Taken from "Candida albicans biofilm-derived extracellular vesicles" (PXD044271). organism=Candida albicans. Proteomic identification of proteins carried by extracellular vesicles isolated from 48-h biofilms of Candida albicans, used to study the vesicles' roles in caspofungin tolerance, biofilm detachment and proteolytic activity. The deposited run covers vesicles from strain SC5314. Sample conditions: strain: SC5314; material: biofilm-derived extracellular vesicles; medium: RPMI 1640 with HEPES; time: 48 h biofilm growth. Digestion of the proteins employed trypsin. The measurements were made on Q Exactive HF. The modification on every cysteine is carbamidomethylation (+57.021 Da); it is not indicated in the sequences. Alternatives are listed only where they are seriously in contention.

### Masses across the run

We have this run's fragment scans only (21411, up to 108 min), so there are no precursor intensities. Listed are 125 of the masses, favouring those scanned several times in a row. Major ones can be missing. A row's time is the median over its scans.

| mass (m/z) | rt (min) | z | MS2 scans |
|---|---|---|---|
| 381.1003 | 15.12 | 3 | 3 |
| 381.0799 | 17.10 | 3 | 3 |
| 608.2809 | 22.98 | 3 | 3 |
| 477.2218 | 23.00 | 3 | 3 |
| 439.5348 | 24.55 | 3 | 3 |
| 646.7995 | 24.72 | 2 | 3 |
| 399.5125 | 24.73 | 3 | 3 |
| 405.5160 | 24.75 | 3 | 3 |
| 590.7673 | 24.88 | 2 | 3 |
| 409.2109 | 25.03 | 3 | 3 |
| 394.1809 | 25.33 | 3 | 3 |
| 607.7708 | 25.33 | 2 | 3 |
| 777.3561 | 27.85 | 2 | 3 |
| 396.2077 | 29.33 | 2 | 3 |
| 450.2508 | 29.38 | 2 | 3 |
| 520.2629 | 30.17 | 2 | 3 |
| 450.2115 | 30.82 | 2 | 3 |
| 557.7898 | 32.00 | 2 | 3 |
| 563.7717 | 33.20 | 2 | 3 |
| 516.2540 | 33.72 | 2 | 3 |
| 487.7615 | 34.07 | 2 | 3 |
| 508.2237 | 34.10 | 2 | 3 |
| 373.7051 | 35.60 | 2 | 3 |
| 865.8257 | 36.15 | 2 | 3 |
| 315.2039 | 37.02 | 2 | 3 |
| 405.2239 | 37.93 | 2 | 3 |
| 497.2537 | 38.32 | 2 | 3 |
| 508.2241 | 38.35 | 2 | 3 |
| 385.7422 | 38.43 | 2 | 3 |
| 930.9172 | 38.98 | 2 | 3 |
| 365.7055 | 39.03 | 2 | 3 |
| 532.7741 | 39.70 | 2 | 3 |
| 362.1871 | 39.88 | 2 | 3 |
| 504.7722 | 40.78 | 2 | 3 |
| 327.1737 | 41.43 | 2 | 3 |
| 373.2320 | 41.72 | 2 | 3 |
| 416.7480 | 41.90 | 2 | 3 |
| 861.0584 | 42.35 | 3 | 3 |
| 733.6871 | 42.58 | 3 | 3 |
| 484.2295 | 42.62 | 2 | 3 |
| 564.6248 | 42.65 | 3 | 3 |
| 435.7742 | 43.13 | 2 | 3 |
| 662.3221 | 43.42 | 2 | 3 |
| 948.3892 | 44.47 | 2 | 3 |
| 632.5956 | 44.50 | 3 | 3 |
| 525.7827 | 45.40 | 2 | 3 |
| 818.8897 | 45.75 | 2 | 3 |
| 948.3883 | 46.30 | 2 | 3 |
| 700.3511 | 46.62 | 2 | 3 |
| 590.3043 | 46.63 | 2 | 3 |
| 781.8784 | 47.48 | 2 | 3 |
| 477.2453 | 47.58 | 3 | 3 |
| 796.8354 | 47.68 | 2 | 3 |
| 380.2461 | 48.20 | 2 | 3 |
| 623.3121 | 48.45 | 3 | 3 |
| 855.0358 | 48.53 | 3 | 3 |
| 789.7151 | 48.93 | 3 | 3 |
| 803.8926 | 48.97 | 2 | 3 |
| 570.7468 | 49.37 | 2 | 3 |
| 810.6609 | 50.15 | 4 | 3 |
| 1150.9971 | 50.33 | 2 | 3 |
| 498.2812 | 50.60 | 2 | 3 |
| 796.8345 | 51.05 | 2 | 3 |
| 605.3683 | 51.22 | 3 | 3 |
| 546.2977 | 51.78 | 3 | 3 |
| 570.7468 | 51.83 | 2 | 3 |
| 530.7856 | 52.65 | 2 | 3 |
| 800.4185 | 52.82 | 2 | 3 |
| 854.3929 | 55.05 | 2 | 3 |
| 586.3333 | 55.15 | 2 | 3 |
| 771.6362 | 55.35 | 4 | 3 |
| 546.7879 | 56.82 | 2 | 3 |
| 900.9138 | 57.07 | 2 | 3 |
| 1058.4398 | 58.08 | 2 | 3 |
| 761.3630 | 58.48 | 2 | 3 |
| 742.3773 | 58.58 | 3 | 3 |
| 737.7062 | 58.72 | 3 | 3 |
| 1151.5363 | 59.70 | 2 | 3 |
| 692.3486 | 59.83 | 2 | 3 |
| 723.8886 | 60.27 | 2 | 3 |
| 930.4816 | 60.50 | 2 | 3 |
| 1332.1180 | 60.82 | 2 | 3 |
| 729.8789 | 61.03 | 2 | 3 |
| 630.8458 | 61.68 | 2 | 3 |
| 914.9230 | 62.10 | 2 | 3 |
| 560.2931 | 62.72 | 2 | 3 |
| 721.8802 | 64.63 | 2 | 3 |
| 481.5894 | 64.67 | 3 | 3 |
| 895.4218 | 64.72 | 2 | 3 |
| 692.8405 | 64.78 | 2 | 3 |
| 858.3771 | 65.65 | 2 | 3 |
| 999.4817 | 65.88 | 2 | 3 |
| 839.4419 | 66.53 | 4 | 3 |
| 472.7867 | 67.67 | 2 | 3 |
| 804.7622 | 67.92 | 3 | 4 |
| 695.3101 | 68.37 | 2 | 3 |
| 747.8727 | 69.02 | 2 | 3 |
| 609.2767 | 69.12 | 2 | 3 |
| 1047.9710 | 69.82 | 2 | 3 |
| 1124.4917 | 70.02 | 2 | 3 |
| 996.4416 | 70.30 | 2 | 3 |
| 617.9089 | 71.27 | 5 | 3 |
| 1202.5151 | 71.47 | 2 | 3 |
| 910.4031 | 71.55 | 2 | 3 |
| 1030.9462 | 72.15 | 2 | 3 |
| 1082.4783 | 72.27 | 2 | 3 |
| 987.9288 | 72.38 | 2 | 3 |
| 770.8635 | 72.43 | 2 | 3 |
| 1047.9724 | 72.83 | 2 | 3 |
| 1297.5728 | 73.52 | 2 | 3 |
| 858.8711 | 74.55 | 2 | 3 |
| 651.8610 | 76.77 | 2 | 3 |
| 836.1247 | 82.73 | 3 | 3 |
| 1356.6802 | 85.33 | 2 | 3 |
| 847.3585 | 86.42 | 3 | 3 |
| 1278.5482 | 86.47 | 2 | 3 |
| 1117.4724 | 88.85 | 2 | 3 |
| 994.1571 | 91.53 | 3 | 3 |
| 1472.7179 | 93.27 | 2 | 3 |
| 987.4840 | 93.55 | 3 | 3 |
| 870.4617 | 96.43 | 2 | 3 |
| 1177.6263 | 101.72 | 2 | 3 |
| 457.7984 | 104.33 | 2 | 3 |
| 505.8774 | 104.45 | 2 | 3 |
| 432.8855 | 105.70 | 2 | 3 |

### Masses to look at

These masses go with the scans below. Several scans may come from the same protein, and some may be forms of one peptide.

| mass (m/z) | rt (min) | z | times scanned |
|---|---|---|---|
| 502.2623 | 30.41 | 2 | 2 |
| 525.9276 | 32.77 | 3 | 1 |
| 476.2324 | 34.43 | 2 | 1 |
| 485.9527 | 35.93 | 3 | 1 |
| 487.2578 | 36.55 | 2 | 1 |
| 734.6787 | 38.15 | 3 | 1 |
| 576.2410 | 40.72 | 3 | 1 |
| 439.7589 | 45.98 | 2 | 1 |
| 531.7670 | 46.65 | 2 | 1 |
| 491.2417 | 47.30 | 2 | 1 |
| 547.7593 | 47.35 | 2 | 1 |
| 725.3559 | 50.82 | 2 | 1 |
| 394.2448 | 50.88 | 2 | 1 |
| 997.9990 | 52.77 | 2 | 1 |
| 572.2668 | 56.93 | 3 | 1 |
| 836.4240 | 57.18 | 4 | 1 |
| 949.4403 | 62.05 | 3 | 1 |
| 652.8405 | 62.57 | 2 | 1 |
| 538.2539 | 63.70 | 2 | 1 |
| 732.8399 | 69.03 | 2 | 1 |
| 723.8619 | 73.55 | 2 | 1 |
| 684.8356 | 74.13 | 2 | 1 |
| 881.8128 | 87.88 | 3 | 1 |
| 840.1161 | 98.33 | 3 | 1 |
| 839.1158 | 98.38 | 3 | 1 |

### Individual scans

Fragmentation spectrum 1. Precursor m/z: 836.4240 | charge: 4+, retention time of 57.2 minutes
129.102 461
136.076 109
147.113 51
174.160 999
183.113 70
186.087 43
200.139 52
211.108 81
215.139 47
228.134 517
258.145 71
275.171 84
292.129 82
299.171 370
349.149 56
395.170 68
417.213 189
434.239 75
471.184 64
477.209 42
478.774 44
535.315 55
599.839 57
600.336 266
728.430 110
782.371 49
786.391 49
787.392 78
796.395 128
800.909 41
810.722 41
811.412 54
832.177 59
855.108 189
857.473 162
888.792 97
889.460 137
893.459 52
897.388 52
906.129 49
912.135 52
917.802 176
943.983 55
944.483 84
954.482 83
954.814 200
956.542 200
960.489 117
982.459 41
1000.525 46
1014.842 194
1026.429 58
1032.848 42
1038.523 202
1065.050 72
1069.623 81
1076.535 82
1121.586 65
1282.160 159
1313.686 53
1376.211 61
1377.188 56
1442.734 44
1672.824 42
Top candidate: INAYQSTPSHIELTLTEEDEIVEKPVEQK at M+2
Posterior probability: 80%
Alternatives: INAYQ[Deamidated]STPSHIELTLTEEDEIVEKPVEQK at M+1, 20%
The extra dalton could be deamidation or an isotope peak.
Peaks accounted for, taking the likeliest candidate: 147.113 = y1, 275.171 = y2, 600.336 = y5, 728.430 = y6, 857.473 = y7, 956.542 = y8, 478.774 = y8 2+, 1069.623 = y9, 535.315 = y9 2+, 599.839 = y10 2+, 1313.686 = y11, 1442.734 = y12, 786.391 = y13 2+, 1672.824 = y14, 893.459 = y15 2+, 943.983 = y16 2+, 1000.525 = y17 2+, 1065.050 = y18 2+, 1121.586 = y19 2+, 1282.160 = y22 2+, 855.108 = y22 3+, 888.792 = y23 3+, 1376.211 = y24 2+, 917.802 = y24 3+, 960.489 = y25 3+, 1014.842 = y26 3+, 1038.523 = y27 3+, 1076.535 = y28 3+, 228.134 = b2, 299.171 = b3, 129.102 = y1-H2O, 258.145 = y2-NH3, 211.108 = b2-NH3, 200.139 = a2, 186.087 = internal-NA, 215.139 = internal-LT, 292.129 = internal-YQ, 349.149 = internal-NAY, 477.209 = internal-NAYQ, 136.076 = imm Y, 944.483 = y16 2+ 13C

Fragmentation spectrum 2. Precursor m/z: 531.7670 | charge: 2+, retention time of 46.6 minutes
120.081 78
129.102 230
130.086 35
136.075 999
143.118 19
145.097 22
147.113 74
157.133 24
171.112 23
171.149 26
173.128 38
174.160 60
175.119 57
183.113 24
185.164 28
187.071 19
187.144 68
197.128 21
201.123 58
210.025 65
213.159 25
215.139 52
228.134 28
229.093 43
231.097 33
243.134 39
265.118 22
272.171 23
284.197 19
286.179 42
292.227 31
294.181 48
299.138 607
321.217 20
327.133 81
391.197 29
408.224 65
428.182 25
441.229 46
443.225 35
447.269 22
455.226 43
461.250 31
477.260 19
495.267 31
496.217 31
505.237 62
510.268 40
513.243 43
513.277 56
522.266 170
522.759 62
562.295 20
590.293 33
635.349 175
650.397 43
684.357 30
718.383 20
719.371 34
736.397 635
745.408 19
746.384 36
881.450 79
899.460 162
Top candidate: YYTLNNFK
Posterior probability: 99%
Peaks accounted for: 147.113 = y1, 294.181 = y2, 408.224 = y3, 522.266 = y4, 635.349 = y5, 736.397 = y6, 899.460 = y7, 327.133 = b2, 428.182 = b3, 129.102 = y1-H2O, 130.086 = y1-NH3, 391.197 = y3-NH3, 505.237 = y4-NH3, 718.383 = y6-H2O, 719.371 = y6-NH3, 881.450 = y7-H2O, 441.229 = y7-H2O 2+, 299.138 = a2, 522.759 = prec-H2O 2+, 187.144 = internal-TL-CO, 197.128 = internal-TL-H2O, 215.139 = internal-TL, 228.134 = internal-LN, 229.093 = internal-NN, 265.118 = internal-YT, 443.225 = internal-TLNN, 120.081 = imm F, 136.075 = imm Y

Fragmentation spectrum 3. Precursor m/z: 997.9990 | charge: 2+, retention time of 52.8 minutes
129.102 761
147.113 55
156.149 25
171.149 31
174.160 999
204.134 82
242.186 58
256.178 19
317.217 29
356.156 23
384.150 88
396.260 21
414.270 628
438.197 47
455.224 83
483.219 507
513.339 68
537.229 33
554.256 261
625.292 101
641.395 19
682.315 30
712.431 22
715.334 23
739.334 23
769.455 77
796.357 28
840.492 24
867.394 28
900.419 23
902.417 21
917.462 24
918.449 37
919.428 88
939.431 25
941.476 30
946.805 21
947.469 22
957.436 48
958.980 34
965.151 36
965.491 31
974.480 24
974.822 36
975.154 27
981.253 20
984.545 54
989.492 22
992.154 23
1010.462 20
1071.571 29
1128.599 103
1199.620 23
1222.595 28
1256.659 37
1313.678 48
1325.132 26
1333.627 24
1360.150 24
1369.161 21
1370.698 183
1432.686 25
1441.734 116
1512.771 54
Top candidate: [Gln->pyro-Glu]-QTGNVAAGGGAGSGSAGAQVPLGK
Posterior probability: 99%
Peaks accounted for: 147.113 = y1, 204.134 = y2, 317.217 = y3, 414.270 = y4, 513.339 = y5, 641.395 = y6, 712.431 = y7, 769.455 = y8, 840.492 = y9, 984.545 = y11, 1071.571 = y12, 1128.599 = y13, 1256.659 = y15, 1313.678 = y16, 1370.698 = y17, 1441.734 = y18, 1512.771 = y19, 384.150 = b4, 483.219 = b5, 554.256 = b6, 625.292 = b7, 682.315 = b8, 739.334 = b9, 796.357 = b10, 867.394 = b11, 129.102 = y1-H2O, 396.260 = y4-H2O, 537.229 = b6-NH3, 356.156 = a4, 455.224 = a5

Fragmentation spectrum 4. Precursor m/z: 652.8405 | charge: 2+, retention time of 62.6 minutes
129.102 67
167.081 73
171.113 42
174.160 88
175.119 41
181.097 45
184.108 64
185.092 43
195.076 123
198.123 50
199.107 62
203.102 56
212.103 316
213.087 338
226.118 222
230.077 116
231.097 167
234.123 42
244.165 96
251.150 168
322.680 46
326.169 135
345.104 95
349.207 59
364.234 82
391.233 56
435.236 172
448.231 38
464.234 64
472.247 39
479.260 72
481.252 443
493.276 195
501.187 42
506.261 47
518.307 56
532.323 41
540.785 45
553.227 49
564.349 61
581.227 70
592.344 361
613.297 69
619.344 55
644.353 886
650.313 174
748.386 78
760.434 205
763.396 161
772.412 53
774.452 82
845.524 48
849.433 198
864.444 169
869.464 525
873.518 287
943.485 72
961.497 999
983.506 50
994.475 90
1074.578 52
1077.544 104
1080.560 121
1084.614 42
Top candidate: ETIPTLWDTTK
Posterior probability: 99%
Peaks accounted for: 349.207 = y3, 464.234 = y4, 650.313 = y5, 763.396 = y6, 864.444 = y7, 961.497 = y8, 481.252 = y8 2+, 1074.578 = y9, 231.097 = b2, 129.102 = y1-H2O, 943.485 = y8-H2O, 472.247 = y8-H2O 2+, 213.087 = b2-H2O, 326.169 = b3-H2O, 203.102 = a2, 613.297 = internal-PTLWD
Another precursor seems to contribute: NDDLTELDFPK (2+), giving 230.077 = b2, 244.165 = y2, 345.104 = b3, 391.233 = y3, 506.261 = y4, 619.344 = y5, 748.386 = y6, 849.433 = y7, 1077.544 = y9

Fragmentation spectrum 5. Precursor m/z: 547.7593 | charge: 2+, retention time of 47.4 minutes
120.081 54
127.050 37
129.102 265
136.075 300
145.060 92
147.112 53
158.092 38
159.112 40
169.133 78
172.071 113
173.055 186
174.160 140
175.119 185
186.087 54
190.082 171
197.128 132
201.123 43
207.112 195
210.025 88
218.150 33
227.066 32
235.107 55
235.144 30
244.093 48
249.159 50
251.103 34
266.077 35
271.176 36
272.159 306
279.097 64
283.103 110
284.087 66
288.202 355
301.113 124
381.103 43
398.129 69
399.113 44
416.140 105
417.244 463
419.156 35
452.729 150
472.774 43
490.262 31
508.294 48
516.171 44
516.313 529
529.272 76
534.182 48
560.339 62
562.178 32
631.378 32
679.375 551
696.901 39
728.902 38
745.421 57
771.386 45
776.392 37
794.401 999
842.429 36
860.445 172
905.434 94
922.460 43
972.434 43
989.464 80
Top candidate: DGQDYVEIR
Posterior probability: 99%
Peaks accounted for: 175.119 = y1, 288.202 = y2, 417.244 = y3, 516.313 = y4, 679.375 = y5, 794.401 = y6, 922.460 = y7, 173.055 = b2, 301.113 = b3, 416.140 = b4, 158.092 = y1-NH3, 271.176 = y2-NH3, 776.392 = y6-H2O, 905.434 = y7-NH3, 452.729 = y7-H2O 2+, 283.103 = b3-H2O, 284.087 = b3-NH3, 398.129 = b4-H2O, 399.113 = b4-NH3, 562.178 = b5-NH3, 145.060 = a2, 186.087 = internal-GQ, 244.093 = internal-QD, 251.103 = internal-DY-CO, 279.097 = internal-DY, 136.075 = imm Y

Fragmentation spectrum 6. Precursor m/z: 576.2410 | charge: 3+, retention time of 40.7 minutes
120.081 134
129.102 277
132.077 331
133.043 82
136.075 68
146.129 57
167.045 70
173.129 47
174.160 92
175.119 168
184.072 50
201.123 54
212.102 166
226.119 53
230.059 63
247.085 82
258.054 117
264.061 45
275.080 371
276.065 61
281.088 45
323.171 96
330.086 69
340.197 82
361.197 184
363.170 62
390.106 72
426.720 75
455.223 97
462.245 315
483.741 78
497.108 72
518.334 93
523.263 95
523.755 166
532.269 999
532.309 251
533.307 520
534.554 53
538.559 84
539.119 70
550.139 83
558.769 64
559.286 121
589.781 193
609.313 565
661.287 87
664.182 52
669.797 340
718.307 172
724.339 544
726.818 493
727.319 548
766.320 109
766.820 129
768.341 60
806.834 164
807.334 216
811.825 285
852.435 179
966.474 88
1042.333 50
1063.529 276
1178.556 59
Top candidate: NCNCDPNKDFTWR
Posterior probability: 99%
Peaks accounted for: 175.119 = y1, 361.197 = y2, 462.245 = y3, 609.313 = y4, 724.339 = y5, 852.435 = y6, 426.720 = y6 2+, 966.474 = y7, 483.741 = y7 2+, 1063.529 = y8, 532.269 = y8 2+, 1178.556 = y9, 589.781 = y9 2+, 669.797 = y10 2+, 726.818 = y11 2+, 806.834 = y12 2+, 275.080 = b2, 664.182 = b5, 523.263 = y8-H2O 2+, 523.755 = y8-NH3 2+, 661.287 = y10-NH3 2+, 718.307 = y11-NH3 2+, 258.054 = b2-NH3, 247.085 = a2, 212.102 = internal-PN, 276.065 = internal-CD, 340.197 = internal-PNK, 390.106 = internal-NCD, 455.223 = internal-DPNK, 550.139 = internal-CNCD, 120.081 = imm F, 133.043 = imm C(cam), 727.319 = y11 2+ 13C, 807.334 = y12 2+ 13C

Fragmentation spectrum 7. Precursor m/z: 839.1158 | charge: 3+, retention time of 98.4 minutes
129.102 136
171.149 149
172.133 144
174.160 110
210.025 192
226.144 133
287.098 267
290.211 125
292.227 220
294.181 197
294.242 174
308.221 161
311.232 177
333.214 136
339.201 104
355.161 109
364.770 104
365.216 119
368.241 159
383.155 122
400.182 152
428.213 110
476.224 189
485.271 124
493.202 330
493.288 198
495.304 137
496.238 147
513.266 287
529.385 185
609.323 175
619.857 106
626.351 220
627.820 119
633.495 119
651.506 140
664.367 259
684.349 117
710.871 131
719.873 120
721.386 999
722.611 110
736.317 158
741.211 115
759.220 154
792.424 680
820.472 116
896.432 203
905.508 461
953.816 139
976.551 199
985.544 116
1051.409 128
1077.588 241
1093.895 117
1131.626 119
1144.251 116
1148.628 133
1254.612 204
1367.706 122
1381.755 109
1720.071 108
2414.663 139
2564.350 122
Top candidate: GNDLLIEQEIELATALAGGEIAFK
Posterior probability: 99%
Peaks accounted for: 294.181 = y2, 365.216 = y3, 664.367 = y6, 721.386 = y7, 792.424 = y8, 905.508 = y9, 976.551 = y10, 1077.588 = y11, 1148.628 = y12, 287.098 = b3, 400.182 = b4, 513.266 = b5, 626.351 = b6, 1254.612 = b11, 1367.706 = b12, 129.102 = y1-H2O, 383.155 = b4-NH3, 496.238 = b5-NH3, 609.323 = b6-NH3, 485.271 = a5

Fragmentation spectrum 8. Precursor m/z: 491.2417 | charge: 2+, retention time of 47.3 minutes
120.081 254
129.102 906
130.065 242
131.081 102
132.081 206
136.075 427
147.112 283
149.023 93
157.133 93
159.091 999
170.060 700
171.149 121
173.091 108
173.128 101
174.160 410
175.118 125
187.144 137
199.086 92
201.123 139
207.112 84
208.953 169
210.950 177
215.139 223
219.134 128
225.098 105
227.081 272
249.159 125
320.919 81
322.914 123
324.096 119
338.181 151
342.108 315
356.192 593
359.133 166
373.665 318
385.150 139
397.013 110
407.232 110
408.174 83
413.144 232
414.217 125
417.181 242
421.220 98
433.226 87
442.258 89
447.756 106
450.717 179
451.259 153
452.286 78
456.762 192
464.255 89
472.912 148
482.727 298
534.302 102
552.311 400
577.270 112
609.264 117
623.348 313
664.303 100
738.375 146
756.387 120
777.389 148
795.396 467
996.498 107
Top candidate: WGDAPVHSI
Posterior probability: 99%
Peaks accounted for: 219.134 = y2, 356.192 = y3, 552.311 = y5, 623.348 = y6, 738.375 = y7, 795.396 = y8, 359.133 = b3, 201.123 = y2-H2O, 338.181 = y3-H2O, 534.302 = y5-H2O, 777.389 = y8-H2O, 482.727 = prec-NH3 2+, 421.220 = internal-PVHS, 159.091 = imm W

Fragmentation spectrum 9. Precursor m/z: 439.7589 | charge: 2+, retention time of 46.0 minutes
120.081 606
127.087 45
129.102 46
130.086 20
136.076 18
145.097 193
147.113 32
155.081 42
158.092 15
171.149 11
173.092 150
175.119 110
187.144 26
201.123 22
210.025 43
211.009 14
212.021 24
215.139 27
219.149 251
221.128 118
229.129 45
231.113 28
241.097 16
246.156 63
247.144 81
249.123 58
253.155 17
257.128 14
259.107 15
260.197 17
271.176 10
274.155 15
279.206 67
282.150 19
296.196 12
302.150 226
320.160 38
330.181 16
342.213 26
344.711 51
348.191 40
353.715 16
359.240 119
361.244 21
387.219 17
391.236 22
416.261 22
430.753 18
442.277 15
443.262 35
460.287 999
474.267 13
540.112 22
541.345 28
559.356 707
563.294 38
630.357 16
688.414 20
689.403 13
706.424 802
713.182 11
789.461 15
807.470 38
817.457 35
Top candidate: ATFVTLAR
Posterior probability: 99%
Peaks accounted for: 175.119 = y1, 246.156 = y2, 359.240 = y3, 460.287 = y4, 559.356 = y5, 706.424 = y6, 353.715 = y6 2+, 807.470 = y7, 173.092 = b2, 320.160 = b3, 158.092 = y1-NH3, 229.129 = y2-NH3, 342.213 = y3-NH3, 442.277 = y4-H2O, 443.262 = y4-NH3, 541.345 = y5-H2O, 271.176 = y5-H2O 2+, 688.414 = y6-H2O, 689.403 = y6-NH3, 344.711 = y6-H2O 2+, 789.461 = y7-H2O, 155.081 = b2-H2O, 302.150 = b3-H2O, 145.097 = a2, 430.753 = prec-H2O 2+, 187.144 = internal-TL-CO, 201.123 = internal-VT, 215.139 = internal-TL, 219.149 = internal-FV-CO, 221.128 = internal-TF-CO, 231.113 = internal-TF-H2O, 247.144 = internal-FV, 249.123 = internal-TF, 330.181 = internal-TFV-H2O, 348.191 = internal-TFV, 120.081 = imm F

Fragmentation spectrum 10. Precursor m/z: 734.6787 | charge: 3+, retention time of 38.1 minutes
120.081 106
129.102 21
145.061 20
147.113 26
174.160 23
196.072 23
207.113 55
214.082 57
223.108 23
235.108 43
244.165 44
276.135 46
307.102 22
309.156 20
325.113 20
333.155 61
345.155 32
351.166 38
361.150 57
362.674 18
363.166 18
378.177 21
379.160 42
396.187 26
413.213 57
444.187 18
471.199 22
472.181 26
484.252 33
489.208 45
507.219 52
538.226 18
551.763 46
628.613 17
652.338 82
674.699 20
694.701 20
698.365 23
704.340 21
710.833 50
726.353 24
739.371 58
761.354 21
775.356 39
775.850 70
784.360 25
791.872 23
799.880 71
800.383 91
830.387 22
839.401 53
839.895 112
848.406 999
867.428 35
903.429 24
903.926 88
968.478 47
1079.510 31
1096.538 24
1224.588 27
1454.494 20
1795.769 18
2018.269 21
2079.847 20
Top candidate: GSSFQPPNYQQTQSPAAHEK
Posterior probability: 99%
Peaks accounted for: 147.113 = y1, 413.213 = y3, 207.113 = y3 2+, 484.252 = y4, 652.338 = y6, 739.371 = y7, 867.428 = y8, 968.478 = y9, 1096.538 = y10, 1224.588 = y11, 799.880 = y14 2+, 848.406 = y15 2+, 145.061 = b2, 379.160 = b4, 507.219 = b5, 129.102 = y1-H2O, 396.187 = y3-NH3, 1079.510 = y10-NH3, 839.401 = y15-H2O 2+, 839.895 = y15-NH3 2+, 903.429 = y16-H2O 2+, 903.926 = y16-NH3 2+, 214.082 = b3-H2O, 361.150 = b4-H2O, 489.208 = b5-H2O, 351.166 = a4, 235.108 = internal-SF, 276.135 = internal-FQ, 309.156 = internal-PPN, 345.155 = internal-SFQ-H2O, 363.166 = internal-SFQ, 120.081 = imm F, 800.383 = y14 2+ 13C

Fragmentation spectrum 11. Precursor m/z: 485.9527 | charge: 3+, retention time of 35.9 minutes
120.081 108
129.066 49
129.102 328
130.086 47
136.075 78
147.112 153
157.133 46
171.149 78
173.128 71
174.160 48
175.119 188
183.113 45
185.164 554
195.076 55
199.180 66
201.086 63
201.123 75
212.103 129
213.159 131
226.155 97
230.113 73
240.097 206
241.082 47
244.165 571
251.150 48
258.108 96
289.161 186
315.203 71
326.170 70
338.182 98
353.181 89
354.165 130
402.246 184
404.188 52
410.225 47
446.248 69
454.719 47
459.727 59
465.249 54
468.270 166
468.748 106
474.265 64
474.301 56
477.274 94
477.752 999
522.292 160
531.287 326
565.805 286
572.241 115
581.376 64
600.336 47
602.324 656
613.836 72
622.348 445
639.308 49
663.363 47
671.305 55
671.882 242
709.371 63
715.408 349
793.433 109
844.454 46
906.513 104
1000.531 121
Top candidate: LVISHIQVNHAPK
Posterior probability: 99%
Peaks accounted for: 147.112 = y1, 244.165 = y2, 315.203 = y3, 793.433 = y7, 906.513 = y8, 522.292 = y9 2+, 565.805 = y10 2+, 622.348 = y11 2+, 671.882 = y12 2+, 213.159 = b2, 129.102 = y1-H2O, 130.086 = y1-NH3, 226.155 = y2-H2O, 613.836 = y11-NH3 2+, 663.363 = y12-NH3 2+, 185.164 = a2, 338.182 = internal-ISH
Another precursor seems to contribute: QEIAEINR (2+), giving 175.119 = y1, 258.108 = b2, 289.161 = y2, 402.246 = y3, 531.287 = y4, 602.324 = y5, 715.408 = y6, 844.454 = y7

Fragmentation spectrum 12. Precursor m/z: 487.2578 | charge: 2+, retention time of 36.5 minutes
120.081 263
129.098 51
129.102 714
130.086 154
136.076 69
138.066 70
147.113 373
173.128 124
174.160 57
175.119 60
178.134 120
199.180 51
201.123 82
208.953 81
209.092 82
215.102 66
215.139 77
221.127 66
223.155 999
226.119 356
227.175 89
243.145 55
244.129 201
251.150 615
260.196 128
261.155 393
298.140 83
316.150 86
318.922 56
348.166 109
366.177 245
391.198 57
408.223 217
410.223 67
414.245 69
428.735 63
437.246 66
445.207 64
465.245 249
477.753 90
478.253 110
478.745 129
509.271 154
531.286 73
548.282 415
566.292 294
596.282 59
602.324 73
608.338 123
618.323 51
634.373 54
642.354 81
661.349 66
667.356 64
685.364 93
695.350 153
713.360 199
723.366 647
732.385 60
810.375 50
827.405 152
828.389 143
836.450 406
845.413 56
Top candidate: HIDVTFNK
Posterior probability: 99%
Peaks accounted for: 147.113 = y1, 261.155 = y2, 408.223 = y3, 509.271 = y4, 608.338 = y5, 723.366 = y6, 836.450 = y7, 251.150 = b2, 366.177 = b3, 465.245 = b4, 566.292 = b5, 713.360 = b6, 827.405 = b7, 129.102 = y1-H2O, 130.086 = y1-NH3, 243.145 = y2-H2O, 244.129 = y2-NH3, 391.198 = y3-NH3, 348.166 = b3-H2O, 548.282 = b5-H2O, 695.350 = b6-H2O, 810.375 = b7-NH3, 223.155 = a2, 437.246 = a4, 685.364 = a6, 478.253 = prec-H2O 2+, 478.745 = prec-NH3 2+, 173.128 = internal-VT-CO, 201.123 = internal-VT, 215.102 = internal-DV, 298.140 = internal-DVT-H2O, 316.150 = internal-DVT, 120.081 = imm F

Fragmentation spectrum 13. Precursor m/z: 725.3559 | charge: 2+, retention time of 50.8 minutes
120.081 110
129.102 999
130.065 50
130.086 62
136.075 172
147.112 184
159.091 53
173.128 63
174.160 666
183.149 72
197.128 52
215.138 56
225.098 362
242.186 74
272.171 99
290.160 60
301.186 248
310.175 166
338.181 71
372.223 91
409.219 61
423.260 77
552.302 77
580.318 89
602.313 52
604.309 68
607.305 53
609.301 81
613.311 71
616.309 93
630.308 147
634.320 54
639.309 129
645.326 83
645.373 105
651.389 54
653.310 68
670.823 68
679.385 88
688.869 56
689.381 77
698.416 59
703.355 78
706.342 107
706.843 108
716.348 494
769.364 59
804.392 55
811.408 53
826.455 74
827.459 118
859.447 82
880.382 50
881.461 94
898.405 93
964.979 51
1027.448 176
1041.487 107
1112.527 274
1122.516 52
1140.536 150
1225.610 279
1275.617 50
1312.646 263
Top candidate: HSIACSLEELYK
Posterior probability: 99%
Peaks accounted for: 147.112 = y1, 310.175 = y2, 423.260 = y3, 552.302 = y4, 881.461 = y7, 1041.487 = y8, 1112.527 = y9, 1225.610 = y10, 613.311 = y10 2+, 1312.646 = y11, 225.098 = b2, 338.181 = b3, 409.219 = b4, 769.364 = b7, 898.405 = b8, 1027.448 = b9, 1140.536 = b10, 129.102 = y1-H2O, 130.086 = y1-NH3, 604.309 = y10-H2O 2+, 1122.516 = b10-H2O, 716.348 = prec-H2O 2+, 136.075 = imm Y

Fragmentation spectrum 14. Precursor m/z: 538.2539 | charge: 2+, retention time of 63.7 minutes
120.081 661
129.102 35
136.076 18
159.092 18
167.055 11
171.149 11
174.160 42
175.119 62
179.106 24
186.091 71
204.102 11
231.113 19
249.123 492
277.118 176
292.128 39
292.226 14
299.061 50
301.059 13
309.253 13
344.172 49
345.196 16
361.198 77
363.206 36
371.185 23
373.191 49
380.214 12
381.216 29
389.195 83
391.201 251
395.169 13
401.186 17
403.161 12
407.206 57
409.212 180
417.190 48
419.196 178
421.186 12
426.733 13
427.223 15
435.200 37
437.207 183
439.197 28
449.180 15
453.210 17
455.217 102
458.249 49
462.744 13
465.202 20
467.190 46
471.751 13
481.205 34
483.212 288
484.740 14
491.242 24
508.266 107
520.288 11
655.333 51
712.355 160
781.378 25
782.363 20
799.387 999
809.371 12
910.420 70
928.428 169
Top candidate: FESGFFWR
Posterior probability: 99%
Peaks accounted for: 175.119 = y1, 361.198 = y2, 508.266 = y3, 655.333 = y4, 712.355 = y5, 799.387 = y6, 928.428 = y7, 277.118 = b2, 344.172 = y2-NH3, 491.242 = y3-NH3, 781.378 = y6-H2O, 782.363 = y6-NH3, 910.420 = y7-H2O, 403.161 = b4-H2O, 249.123 = a2, 292.128 = internal-SGF, 439.197 = internal-SGFF, 120.081 = imm F, 159.092 = imm W

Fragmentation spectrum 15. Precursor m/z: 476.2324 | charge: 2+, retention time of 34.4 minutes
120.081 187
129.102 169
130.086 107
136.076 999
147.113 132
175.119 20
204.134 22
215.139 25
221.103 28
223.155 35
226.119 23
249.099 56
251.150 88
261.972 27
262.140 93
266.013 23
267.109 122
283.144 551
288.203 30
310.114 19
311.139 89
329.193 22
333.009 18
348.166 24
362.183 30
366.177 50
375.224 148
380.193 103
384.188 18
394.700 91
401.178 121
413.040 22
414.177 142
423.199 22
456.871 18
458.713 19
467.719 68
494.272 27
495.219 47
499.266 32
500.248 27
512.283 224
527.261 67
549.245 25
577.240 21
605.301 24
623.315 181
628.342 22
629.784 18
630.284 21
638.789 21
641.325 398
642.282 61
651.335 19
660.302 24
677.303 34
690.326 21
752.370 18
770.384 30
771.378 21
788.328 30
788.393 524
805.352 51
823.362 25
Top candidate: YFEHLDK
Posterior probability: 99%
Peaks accounted for: 147.113 = y1, 262.140 = y2, 375.224 = y3, 512.283 = y4, 641.325 = y5, 788.393 = y6, 394.700 = y6 2+, 311.139 = b2, 577.240 = b4, 690.326 = b5, 805.352 = b6, 129.102 = y1-H2O, 130.086 = y1-NH3, 494.272 = y4-H2O, 623.315 = y5-H2O, 770.384 = y6-H2O, 283.144 = a2, 549.245 = a4, 467.719 = prec-NH3 2+, 223.155 = internal-HL-CO, 249.099 = internal-EH-H2O, 251.150 = internal-HL, 267.109 = internal-EH, 362.183 = internal-EHL-H2O, 366.177 = internal-HLD, 380.193 = internal-EHL, 414.177 = internal-FEH, 495.219 = internal-EHLD, 527.261 = internal-FEHL, 120.081 = imm F, 136.076 = imm Y
Another precursor seems to contribute: REDVKEEETHDFLEK (4+), giving 401.178 = b3, 500.248 = b4, 628.342 = b5, 651.335 = y5

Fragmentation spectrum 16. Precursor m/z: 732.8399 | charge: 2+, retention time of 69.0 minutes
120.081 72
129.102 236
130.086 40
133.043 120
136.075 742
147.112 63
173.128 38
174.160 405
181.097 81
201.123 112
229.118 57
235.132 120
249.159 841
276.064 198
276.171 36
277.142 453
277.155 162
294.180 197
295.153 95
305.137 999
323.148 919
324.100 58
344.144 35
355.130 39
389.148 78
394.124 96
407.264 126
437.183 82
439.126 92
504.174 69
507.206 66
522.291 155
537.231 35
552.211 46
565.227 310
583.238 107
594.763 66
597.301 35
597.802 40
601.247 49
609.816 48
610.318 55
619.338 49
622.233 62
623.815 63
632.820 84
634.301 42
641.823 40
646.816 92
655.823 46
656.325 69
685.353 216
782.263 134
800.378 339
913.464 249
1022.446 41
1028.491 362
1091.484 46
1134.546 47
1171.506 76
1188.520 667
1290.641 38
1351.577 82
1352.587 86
Top candidate: LYCDIDYDIFK
Posterior probability: 99%
Peaks accounted for: 147.112 = y1, 294.180 = y2, 407.264 = y3, 522.291 = y4, 685.353 = y5, 800.378 = y6, 913.464 = y7, 1028.491 = y8, 1188.520 = y9, 594.763 = y9 2+, 1351.577 = y10, 277.155 = b2, 437.183 = b3, 552.211 = b4, 129.102 = y1-H2O, 130.086 = y1-NH3, 276.171 = y2-H2O, 249.159 = a2, 201.123 = internal-DI-CO, 229.118 = internal-DI, 276.064 = internal-CD, 324.100 = internal-YC, 344.144 = internal-DID, 389.148 = internal-CDI, 394.124 = internal-DYD, 439.126 = internal-YCD, 504.174 = internal-CDID, 507.206 = internal-DIDY, 120.081 = imm F, 133.043 = imm C(cam), 136.075 = imm Y, 1352.587 = y10 13C

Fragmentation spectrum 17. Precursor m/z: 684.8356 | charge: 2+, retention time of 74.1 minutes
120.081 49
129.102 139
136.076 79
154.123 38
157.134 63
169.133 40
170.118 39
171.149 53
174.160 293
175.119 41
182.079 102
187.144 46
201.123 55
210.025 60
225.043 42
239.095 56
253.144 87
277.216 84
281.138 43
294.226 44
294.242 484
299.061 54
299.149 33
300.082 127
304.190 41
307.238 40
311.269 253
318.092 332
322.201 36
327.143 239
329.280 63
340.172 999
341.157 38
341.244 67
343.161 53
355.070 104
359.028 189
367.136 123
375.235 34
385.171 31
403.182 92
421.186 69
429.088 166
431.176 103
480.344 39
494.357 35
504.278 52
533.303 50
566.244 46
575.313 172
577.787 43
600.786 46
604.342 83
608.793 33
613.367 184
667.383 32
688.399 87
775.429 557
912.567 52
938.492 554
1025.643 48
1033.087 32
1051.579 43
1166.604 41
Top candidate: N[Deamidated]SDLYSLAESIR
Posterior probability: 98%
Peaks accounted for: 175.119 = y1, 375.235 = y3, 504.278 = y4, 575.313 = y5, 688.399 = y6, 775.429 = y7, 938.492 = y8, 1051.579 = y9, 1166.604 = y10, 318.092 = b3, 431.176 = b4, 300.082 = b3-H2O, 403.182 = a4, 136.076 = imm Y

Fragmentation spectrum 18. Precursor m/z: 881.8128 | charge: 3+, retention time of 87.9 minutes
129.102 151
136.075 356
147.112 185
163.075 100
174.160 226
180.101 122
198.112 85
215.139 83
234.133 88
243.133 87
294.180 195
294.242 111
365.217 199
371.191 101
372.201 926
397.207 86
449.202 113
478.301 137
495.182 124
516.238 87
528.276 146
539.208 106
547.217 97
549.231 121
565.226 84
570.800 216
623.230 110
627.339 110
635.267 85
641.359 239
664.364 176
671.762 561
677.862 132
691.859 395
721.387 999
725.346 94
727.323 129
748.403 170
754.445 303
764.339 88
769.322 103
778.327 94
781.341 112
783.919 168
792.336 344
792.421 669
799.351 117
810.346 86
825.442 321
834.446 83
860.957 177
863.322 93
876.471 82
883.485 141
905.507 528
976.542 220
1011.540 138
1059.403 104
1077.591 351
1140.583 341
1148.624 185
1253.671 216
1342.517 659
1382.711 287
Compared with scan 7, this peptide measures about 128.09 Da heavier. Shared peaks include that scan's y3, y6, y7, y8, y9, y10, y11 and y12. Shifted by that mass: that scan's b4 to 528.276 (b5 here), b5 to 641.359 (b6 here), b6 to 754.445 (b7 here), b11 to 1382.711 (b12 here).
Top candidate: KGNDLLIEQEIELATALAGGEIAFK
Posterior probability: 99%
Peaks accounted for: 147.112 = y1, 294.180 = y2, 365.217 = y3, 478.301 = y4, 664.364 = y6, 721.387 = y7, 792.421 = y8, 905.507 = y9, 976.542 = y10, 1077.591 = y11, 1148.624 = y12, 528.276 = b5, 641.359 = b6, 754.445 = b7, 883.485 = b8, 1011.540 = b9, 1140.583 = b10, 570.800 = b10 2+, 1253.671 = b11, 627.339 = b11 2+, 1382.711 = b12, 691.859 = b12 2+, 748.403 = b13 2+, 783.919 = b14 2+, 834.446 = b15 2+, 129.102 = y1-H2O, 825.442 = b15-H2O 2+, 860.957 = b16-H2O 2+, 215.139 = internal-IE-CO, 243.133 = internal-IE, 371.191 = internal-IEQ

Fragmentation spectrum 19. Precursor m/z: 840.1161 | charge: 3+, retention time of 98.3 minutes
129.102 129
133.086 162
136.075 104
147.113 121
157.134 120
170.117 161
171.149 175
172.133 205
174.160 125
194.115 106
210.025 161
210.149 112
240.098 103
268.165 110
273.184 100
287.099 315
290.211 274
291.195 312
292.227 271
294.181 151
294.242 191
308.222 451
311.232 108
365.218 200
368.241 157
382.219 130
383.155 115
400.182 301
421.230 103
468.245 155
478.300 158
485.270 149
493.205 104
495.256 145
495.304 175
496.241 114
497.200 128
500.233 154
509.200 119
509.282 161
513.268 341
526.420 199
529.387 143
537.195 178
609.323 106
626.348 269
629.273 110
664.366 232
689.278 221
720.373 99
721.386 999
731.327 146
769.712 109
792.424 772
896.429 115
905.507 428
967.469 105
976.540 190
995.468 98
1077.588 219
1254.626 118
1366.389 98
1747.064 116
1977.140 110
Top candidate: GNDLLIEQEIELATALAGGEIAFK at M+3
Posterior probability: 98%
Peaks accounted for: 147.113 = y1, 294.181 = y2, 365.218 = y3, 478.300 = y4, 664.366 = y6, 721.386 = y7, 792.424 = y8, 905.507 = y9, 976.540 = y10, 1077.588 = y11, 287.099 = b3, 400.182 = b4, 513.268 = b5, 626.348 = b6, 1254.626 = b11, 129.102 = y1-H2O, 383.155 = b4-NH3, 495.256 = b5-H2O, 496.241 = b5-NH3, 609.323 = b6-NH3, 995.468 = b9-NH3, 485.270 = a5, 500.233 = internal-IEQE

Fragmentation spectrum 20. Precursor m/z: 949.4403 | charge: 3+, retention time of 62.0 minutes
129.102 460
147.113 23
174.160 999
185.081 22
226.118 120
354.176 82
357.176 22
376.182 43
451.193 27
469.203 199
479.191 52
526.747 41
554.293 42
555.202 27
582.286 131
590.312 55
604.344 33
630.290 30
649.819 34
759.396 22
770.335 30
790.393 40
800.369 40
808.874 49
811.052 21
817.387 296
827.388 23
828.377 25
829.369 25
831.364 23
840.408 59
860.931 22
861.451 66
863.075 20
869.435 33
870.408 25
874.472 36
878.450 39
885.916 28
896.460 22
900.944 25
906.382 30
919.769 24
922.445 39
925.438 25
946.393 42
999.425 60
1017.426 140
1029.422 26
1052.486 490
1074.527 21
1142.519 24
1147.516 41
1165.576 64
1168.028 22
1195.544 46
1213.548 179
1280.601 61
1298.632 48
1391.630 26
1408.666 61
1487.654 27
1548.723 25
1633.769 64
Top candidate: AIMGAGEGGSDAPVPQQDIPDSYTLNDK
Posterior probability: 90%
Peaks accounted for: 147.113 = y1, 376.182 = y3, 590.312 = y5, 840.408 = y7, 1052.486 = y9, 526.747 = y9 2+, 1165.576 = y10, 1280.601 = y11, 1408.666 = y12, 1633.769 = y14, 817.387 = y14 2+, 630.290 = b7, 831.364 = b10, 946.393 = b11, 1017.426 = b12, 1213.548 = b14, 129.102 = y1-H2O, 1391.630 = y12-NH3, 808.874 = y14-NH3 2+, 999.425 = b12-H2O, 1195.544 = b14-H2O, 354.176 = internal-PQQ, 357.176 = internal-QDI, 469.203 = internal-PQQD, 582.286 = internal-PQQDI

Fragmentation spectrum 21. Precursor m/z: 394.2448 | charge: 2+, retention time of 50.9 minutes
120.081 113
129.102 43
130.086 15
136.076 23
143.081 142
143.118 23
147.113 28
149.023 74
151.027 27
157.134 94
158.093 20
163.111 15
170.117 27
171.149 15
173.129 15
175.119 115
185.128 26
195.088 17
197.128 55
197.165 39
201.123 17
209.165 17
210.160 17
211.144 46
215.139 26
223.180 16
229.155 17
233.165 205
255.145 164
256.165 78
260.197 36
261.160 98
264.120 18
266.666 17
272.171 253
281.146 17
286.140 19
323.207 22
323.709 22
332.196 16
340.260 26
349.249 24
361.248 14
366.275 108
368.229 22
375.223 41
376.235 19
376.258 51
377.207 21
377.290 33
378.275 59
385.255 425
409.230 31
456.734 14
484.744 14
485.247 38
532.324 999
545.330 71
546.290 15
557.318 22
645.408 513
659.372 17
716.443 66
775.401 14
Top candidate: AALFLPR
Posterior probability: 99%
Peaks accounted for: 175.119 = y1, 272.171 = y2, 385.255 = y3, 532.324 = y4, 266.666 = y4 2+, 645.408 = y5, 323.207 = y5 2+, 716.443 = y6, 143.081 = b2, 256.165 = b3, 158.093 = y1-NH3, 255.145 = y2-NH3, 368.229 = y3-NH3, 157.134 = internal-AL-CO, 185.128 = internal-AL, 211.144 = internal-LP, 233.165 = internal-LF-CO, 261.160 = internal-LF, 332.196 = internal-ALF, 120.081 = imm F

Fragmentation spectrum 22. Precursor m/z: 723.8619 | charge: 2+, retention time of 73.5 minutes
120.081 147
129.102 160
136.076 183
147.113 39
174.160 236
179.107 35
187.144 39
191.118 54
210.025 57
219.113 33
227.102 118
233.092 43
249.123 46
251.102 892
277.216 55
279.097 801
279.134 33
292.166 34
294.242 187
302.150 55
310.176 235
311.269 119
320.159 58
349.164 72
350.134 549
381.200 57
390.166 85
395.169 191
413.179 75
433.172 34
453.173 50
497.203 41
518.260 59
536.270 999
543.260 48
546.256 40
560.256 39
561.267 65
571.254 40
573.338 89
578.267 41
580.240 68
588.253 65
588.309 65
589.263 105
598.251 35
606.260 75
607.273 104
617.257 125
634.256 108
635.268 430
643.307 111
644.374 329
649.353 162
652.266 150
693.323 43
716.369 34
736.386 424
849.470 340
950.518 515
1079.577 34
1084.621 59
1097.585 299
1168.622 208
Top candidate: DYAFTISLPEYK
Posterior probability: 99%
Peaks accounted for: 147.113 = y1, 310.176 = y2, 536.270 = y4, 649.353 = y5, 736.386 = y6, 849.470 = y7, 950.518 = y8, 1097.585 = y9, 1168.622 = y10, 279.097 = b2, 350.134 = b3, 497.203 = b4, 598.251 = b5, 129.102 = y1-H2O, 292.166 = y2-H2O, 518.260 = y4-H2O, 1079.577 = y9-H2O, 580.240 = b5-H2O, 693.323 = b6-H2O, 251.102 = a2, 191.118 = internal-AF-CO, 219.113 = internal-AF, 227.102 = internal-PE, 249.123 = internal-FT, 302.150 = internal-AFT-H2O, 320.159 = internal-AFT, 390.166 = internal-PEY, 120.081 = imm F, 136.076 = imm Y

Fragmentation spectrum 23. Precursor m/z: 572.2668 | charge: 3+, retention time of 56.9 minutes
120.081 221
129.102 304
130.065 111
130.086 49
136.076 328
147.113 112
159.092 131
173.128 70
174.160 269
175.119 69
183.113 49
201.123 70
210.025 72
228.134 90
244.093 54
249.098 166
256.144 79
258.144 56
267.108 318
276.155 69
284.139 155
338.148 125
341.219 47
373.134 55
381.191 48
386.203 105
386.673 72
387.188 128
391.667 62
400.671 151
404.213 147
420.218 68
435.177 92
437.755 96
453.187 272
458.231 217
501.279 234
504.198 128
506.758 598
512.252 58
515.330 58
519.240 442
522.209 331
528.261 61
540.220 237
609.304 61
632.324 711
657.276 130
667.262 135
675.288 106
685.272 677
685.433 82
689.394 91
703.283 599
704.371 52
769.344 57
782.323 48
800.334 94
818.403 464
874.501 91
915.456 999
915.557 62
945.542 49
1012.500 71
Top candidate: EHWSYPPWIDQEK
Posterior probability: 99%
Peaks accounted for: 147.113 = y1, 276.155 = y2, 404.213 = y3, 519.240 = y4, 632.324 = y5, 818.403 = y6, 915.456 = y7, 458.231 = y7 2+, 1012.500 = y8, 506.758 = y8 2+, 267.108 = b2, 453.187 = b3, 540.220 = b4, 703.283 = b5, 800.334 = b6, 400.671 = b6 2+, 129.102 = y1-H2O, 130.086 = y1-NH3, 258.144 = y2-H2O, 386.203 = y3-H2O, 387.188 = y3-NH3, 249.098 = b2-H2O, 435.177 = b3-H2O, 522.209 = b4-H2O, 685.272 = b5-H2O, 782.323 = b6-H2O, 391.667 = b6-H2O 2+, 675.288 = a5, 244.093 = internal-DQ, 256.144 = internal-PW-CO, 284.139 = internal-PW, 373.134 = internal-DQE, 381.191 = internal-PPW, 512.252 = internal-PWID, 609.304 = internal-PPWID, 136.076 = imm Y, 159.092 = imm W

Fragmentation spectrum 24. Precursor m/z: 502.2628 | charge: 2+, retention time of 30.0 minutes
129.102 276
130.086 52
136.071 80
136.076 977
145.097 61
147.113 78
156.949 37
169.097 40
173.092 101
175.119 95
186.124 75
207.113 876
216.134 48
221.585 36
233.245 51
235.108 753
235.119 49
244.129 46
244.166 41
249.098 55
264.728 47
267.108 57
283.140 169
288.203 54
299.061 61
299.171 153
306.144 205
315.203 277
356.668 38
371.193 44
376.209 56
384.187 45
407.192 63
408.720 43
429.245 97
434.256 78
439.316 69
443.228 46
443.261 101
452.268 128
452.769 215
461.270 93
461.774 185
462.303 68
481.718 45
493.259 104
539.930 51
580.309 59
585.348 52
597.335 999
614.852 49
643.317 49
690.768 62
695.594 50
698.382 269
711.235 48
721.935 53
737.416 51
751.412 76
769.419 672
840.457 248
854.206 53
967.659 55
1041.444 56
Top candidate: YAATPANPAK
Posterior probability: 99%
Peaks accounted for: 147.113 = y1, 315.203 = y3, 429.245 = y4, 597.335 = y6, 299.171 = y6 2+, 698.382 = y7, 769.419 = y8, 840.457 = y9, 235.108 = b2, 306.144 = b3, 407.192 = b4, 129.102 = y1-H2O, 130.086 = y1-NH3, 580.309 = y6-NH3, 751.412 = y8-H2O, 376.209 = y8-H2O 2+, 207.113 = a2, 493.259 = prec-H2O 2+, 145.097 = internal-AT-CO, 169.097 = internal-PA, 173.092 = internal-AT, 244.129 = internal-AAT, 283.140 = internal-PAN, 384.187 = internal-TPAN, 136.076 = imm Y

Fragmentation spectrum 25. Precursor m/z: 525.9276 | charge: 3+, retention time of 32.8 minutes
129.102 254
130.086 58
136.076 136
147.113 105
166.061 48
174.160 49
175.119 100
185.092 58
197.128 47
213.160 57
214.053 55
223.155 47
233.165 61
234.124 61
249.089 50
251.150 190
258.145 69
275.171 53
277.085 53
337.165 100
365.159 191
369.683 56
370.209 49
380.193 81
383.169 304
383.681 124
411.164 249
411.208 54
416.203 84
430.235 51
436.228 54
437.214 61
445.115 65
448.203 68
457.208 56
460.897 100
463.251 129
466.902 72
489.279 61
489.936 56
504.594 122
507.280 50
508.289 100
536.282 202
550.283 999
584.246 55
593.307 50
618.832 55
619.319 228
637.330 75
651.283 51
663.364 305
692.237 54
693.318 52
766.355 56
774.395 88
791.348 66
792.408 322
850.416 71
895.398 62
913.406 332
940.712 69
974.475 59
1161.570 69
Top candidate: IHEGVTM[Oxidation]EISSTQK
Posterior probability: 99%
Peaks accounted for: 147.113 = y1, 275.171 = y2, 463.251 = y4, 550.283 = y5, 663.364 = y6, 792.408 = y7, 251.150 = b2, 380.193 = b3, 437.214 = b4, 536.282 = b5, 637.330 = b6, 913.406 = b8, 457.208 = b8 2+, 129.102 = y1-H2O, 130.086 = y1-NH3, 258.145 = y2-NH3, 774.395 = y7-H2O, 619.319 = b6-H2O, 766.355 = b7-H2O, 383.681 = b7-H2O 2+, 895.398 = b8-H2O, 448.203 = b8-H2O 2+, 223.155 = a2, 508.289 = a5, 504.594 = prec-CH4SO 3+, 249.089 = internal-TM[Oxidation], 277.085 = internal-M[Oxidation]E

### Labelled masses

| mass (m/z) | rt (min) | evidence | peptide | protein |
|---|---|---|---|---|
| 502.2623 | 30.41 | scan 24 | YAATPANPAK | RPL17B |
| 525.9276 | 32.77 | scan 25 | IHEGVTM[Oxidation]EISSTQK | RPL9B |
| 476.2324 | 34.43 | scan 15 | YFEHLDK | MNT1 |
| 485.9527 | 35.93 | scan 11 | LVISHIQVNHAPK | RPL17B |
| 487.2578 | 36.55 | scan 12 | HIDVTFNK | RPL9B |
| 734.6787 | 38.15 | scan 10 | GSSFQPPNYQQTQSPAAHEK | MNT1 |
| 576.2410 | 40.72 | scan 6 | NCNCDPNKDFTWR | MNT1 |
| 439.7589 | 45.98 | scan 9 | ATFVTLAR | MNT1 (or a close relative) |
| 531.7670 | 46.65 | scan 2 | YYTLNNFK | MNT1 |
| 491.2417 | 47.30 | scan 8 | WGDAPVHSI | MNT1 |
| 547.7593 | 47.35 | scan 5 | DGQDYVEIR | RPL9B |
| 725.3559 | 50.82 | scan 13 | HSIACSLEELYK | YDJ1 |
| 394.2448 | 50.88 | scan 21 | AALFLPR | MNT1 |
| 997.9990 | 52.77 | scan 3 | [Gln->pyro-Glu]-QTGNVAAGGGAGSGSAGAQVPLGK | MNT1 |
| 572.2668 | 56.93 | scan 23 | EHWSYPPWIDQEK | MNT1 |
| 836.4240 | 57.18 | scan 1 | INAYQSTPSHIELTLTEEDEIVEKPVEQK at M+2 (uncertain) | RPL17B |
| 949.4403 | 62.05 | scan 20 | AIMGAGEGGSDAPVPQQDIPDSYTLNDK | MNT1 |
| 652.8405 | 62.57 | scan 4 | ETIPTLWDTTK | MNT1 |
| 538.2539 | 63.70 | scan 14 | FESGFFWR | MNT1 (or a close relative) |
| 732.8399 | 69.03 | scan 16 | LYCDIDYDIFK | MNT1 |
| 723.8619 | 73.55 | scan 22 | DYAFTISLPEYK | MNT1 |
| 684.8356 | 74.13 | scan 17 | N[Deamidated]SDLYSLAESIR | MNT1 |
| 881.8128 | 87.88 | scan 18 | KGNDLLIEQEIELATALAGGEIAFK | YDJ1 |
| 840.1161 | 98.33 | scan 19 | GNDLLIEQEIELATALAGGEIAFK at M+3 | YDJ1 |
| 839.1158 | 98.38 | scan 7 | GNDLLIEQEIELATALAGGEIAFK | YDJ1 |

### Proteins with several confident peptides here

- Scans 1, 11 and 24: 3 peptides of Large ribosomal subunit protein uL22 (RPL17B, Q59TE0). These scans cover residues 4-13, 112-124 and 136-164 of its 185 residues.
- Scans 2, 3, 4, 6, 8, 9, 10, 14, 15, 16, 17, 20, 21, 22 and 23: 15 peptides of Glycolipid 2-alpha-mannosyltransferase 1 (MNT1, Q00310). These scans cover residues 30-73, 81-108, 111-130, 176-188, 215-222, 241-251, 259-281, 333-339, 348-356, 358-364, 394-406 and 414-421 of its 431 residues. 2 of the peptides could also come from a close relative.
- Scans 5, 12 and 25: 3 peptides of Large ribosomal subunit protein uL6 (RPL9B, Q5AEN2). These scans cover residues 40-47, 107-115 and 128-141 of its 191 residues.
- Scans 7, 13, 18 and 19: 3 peptides of Type I HSP40 co-chaperone (YDJ1, A0A1D8PSQ3). These scans cover residues 113-124 and 257-281 of its 393 residues.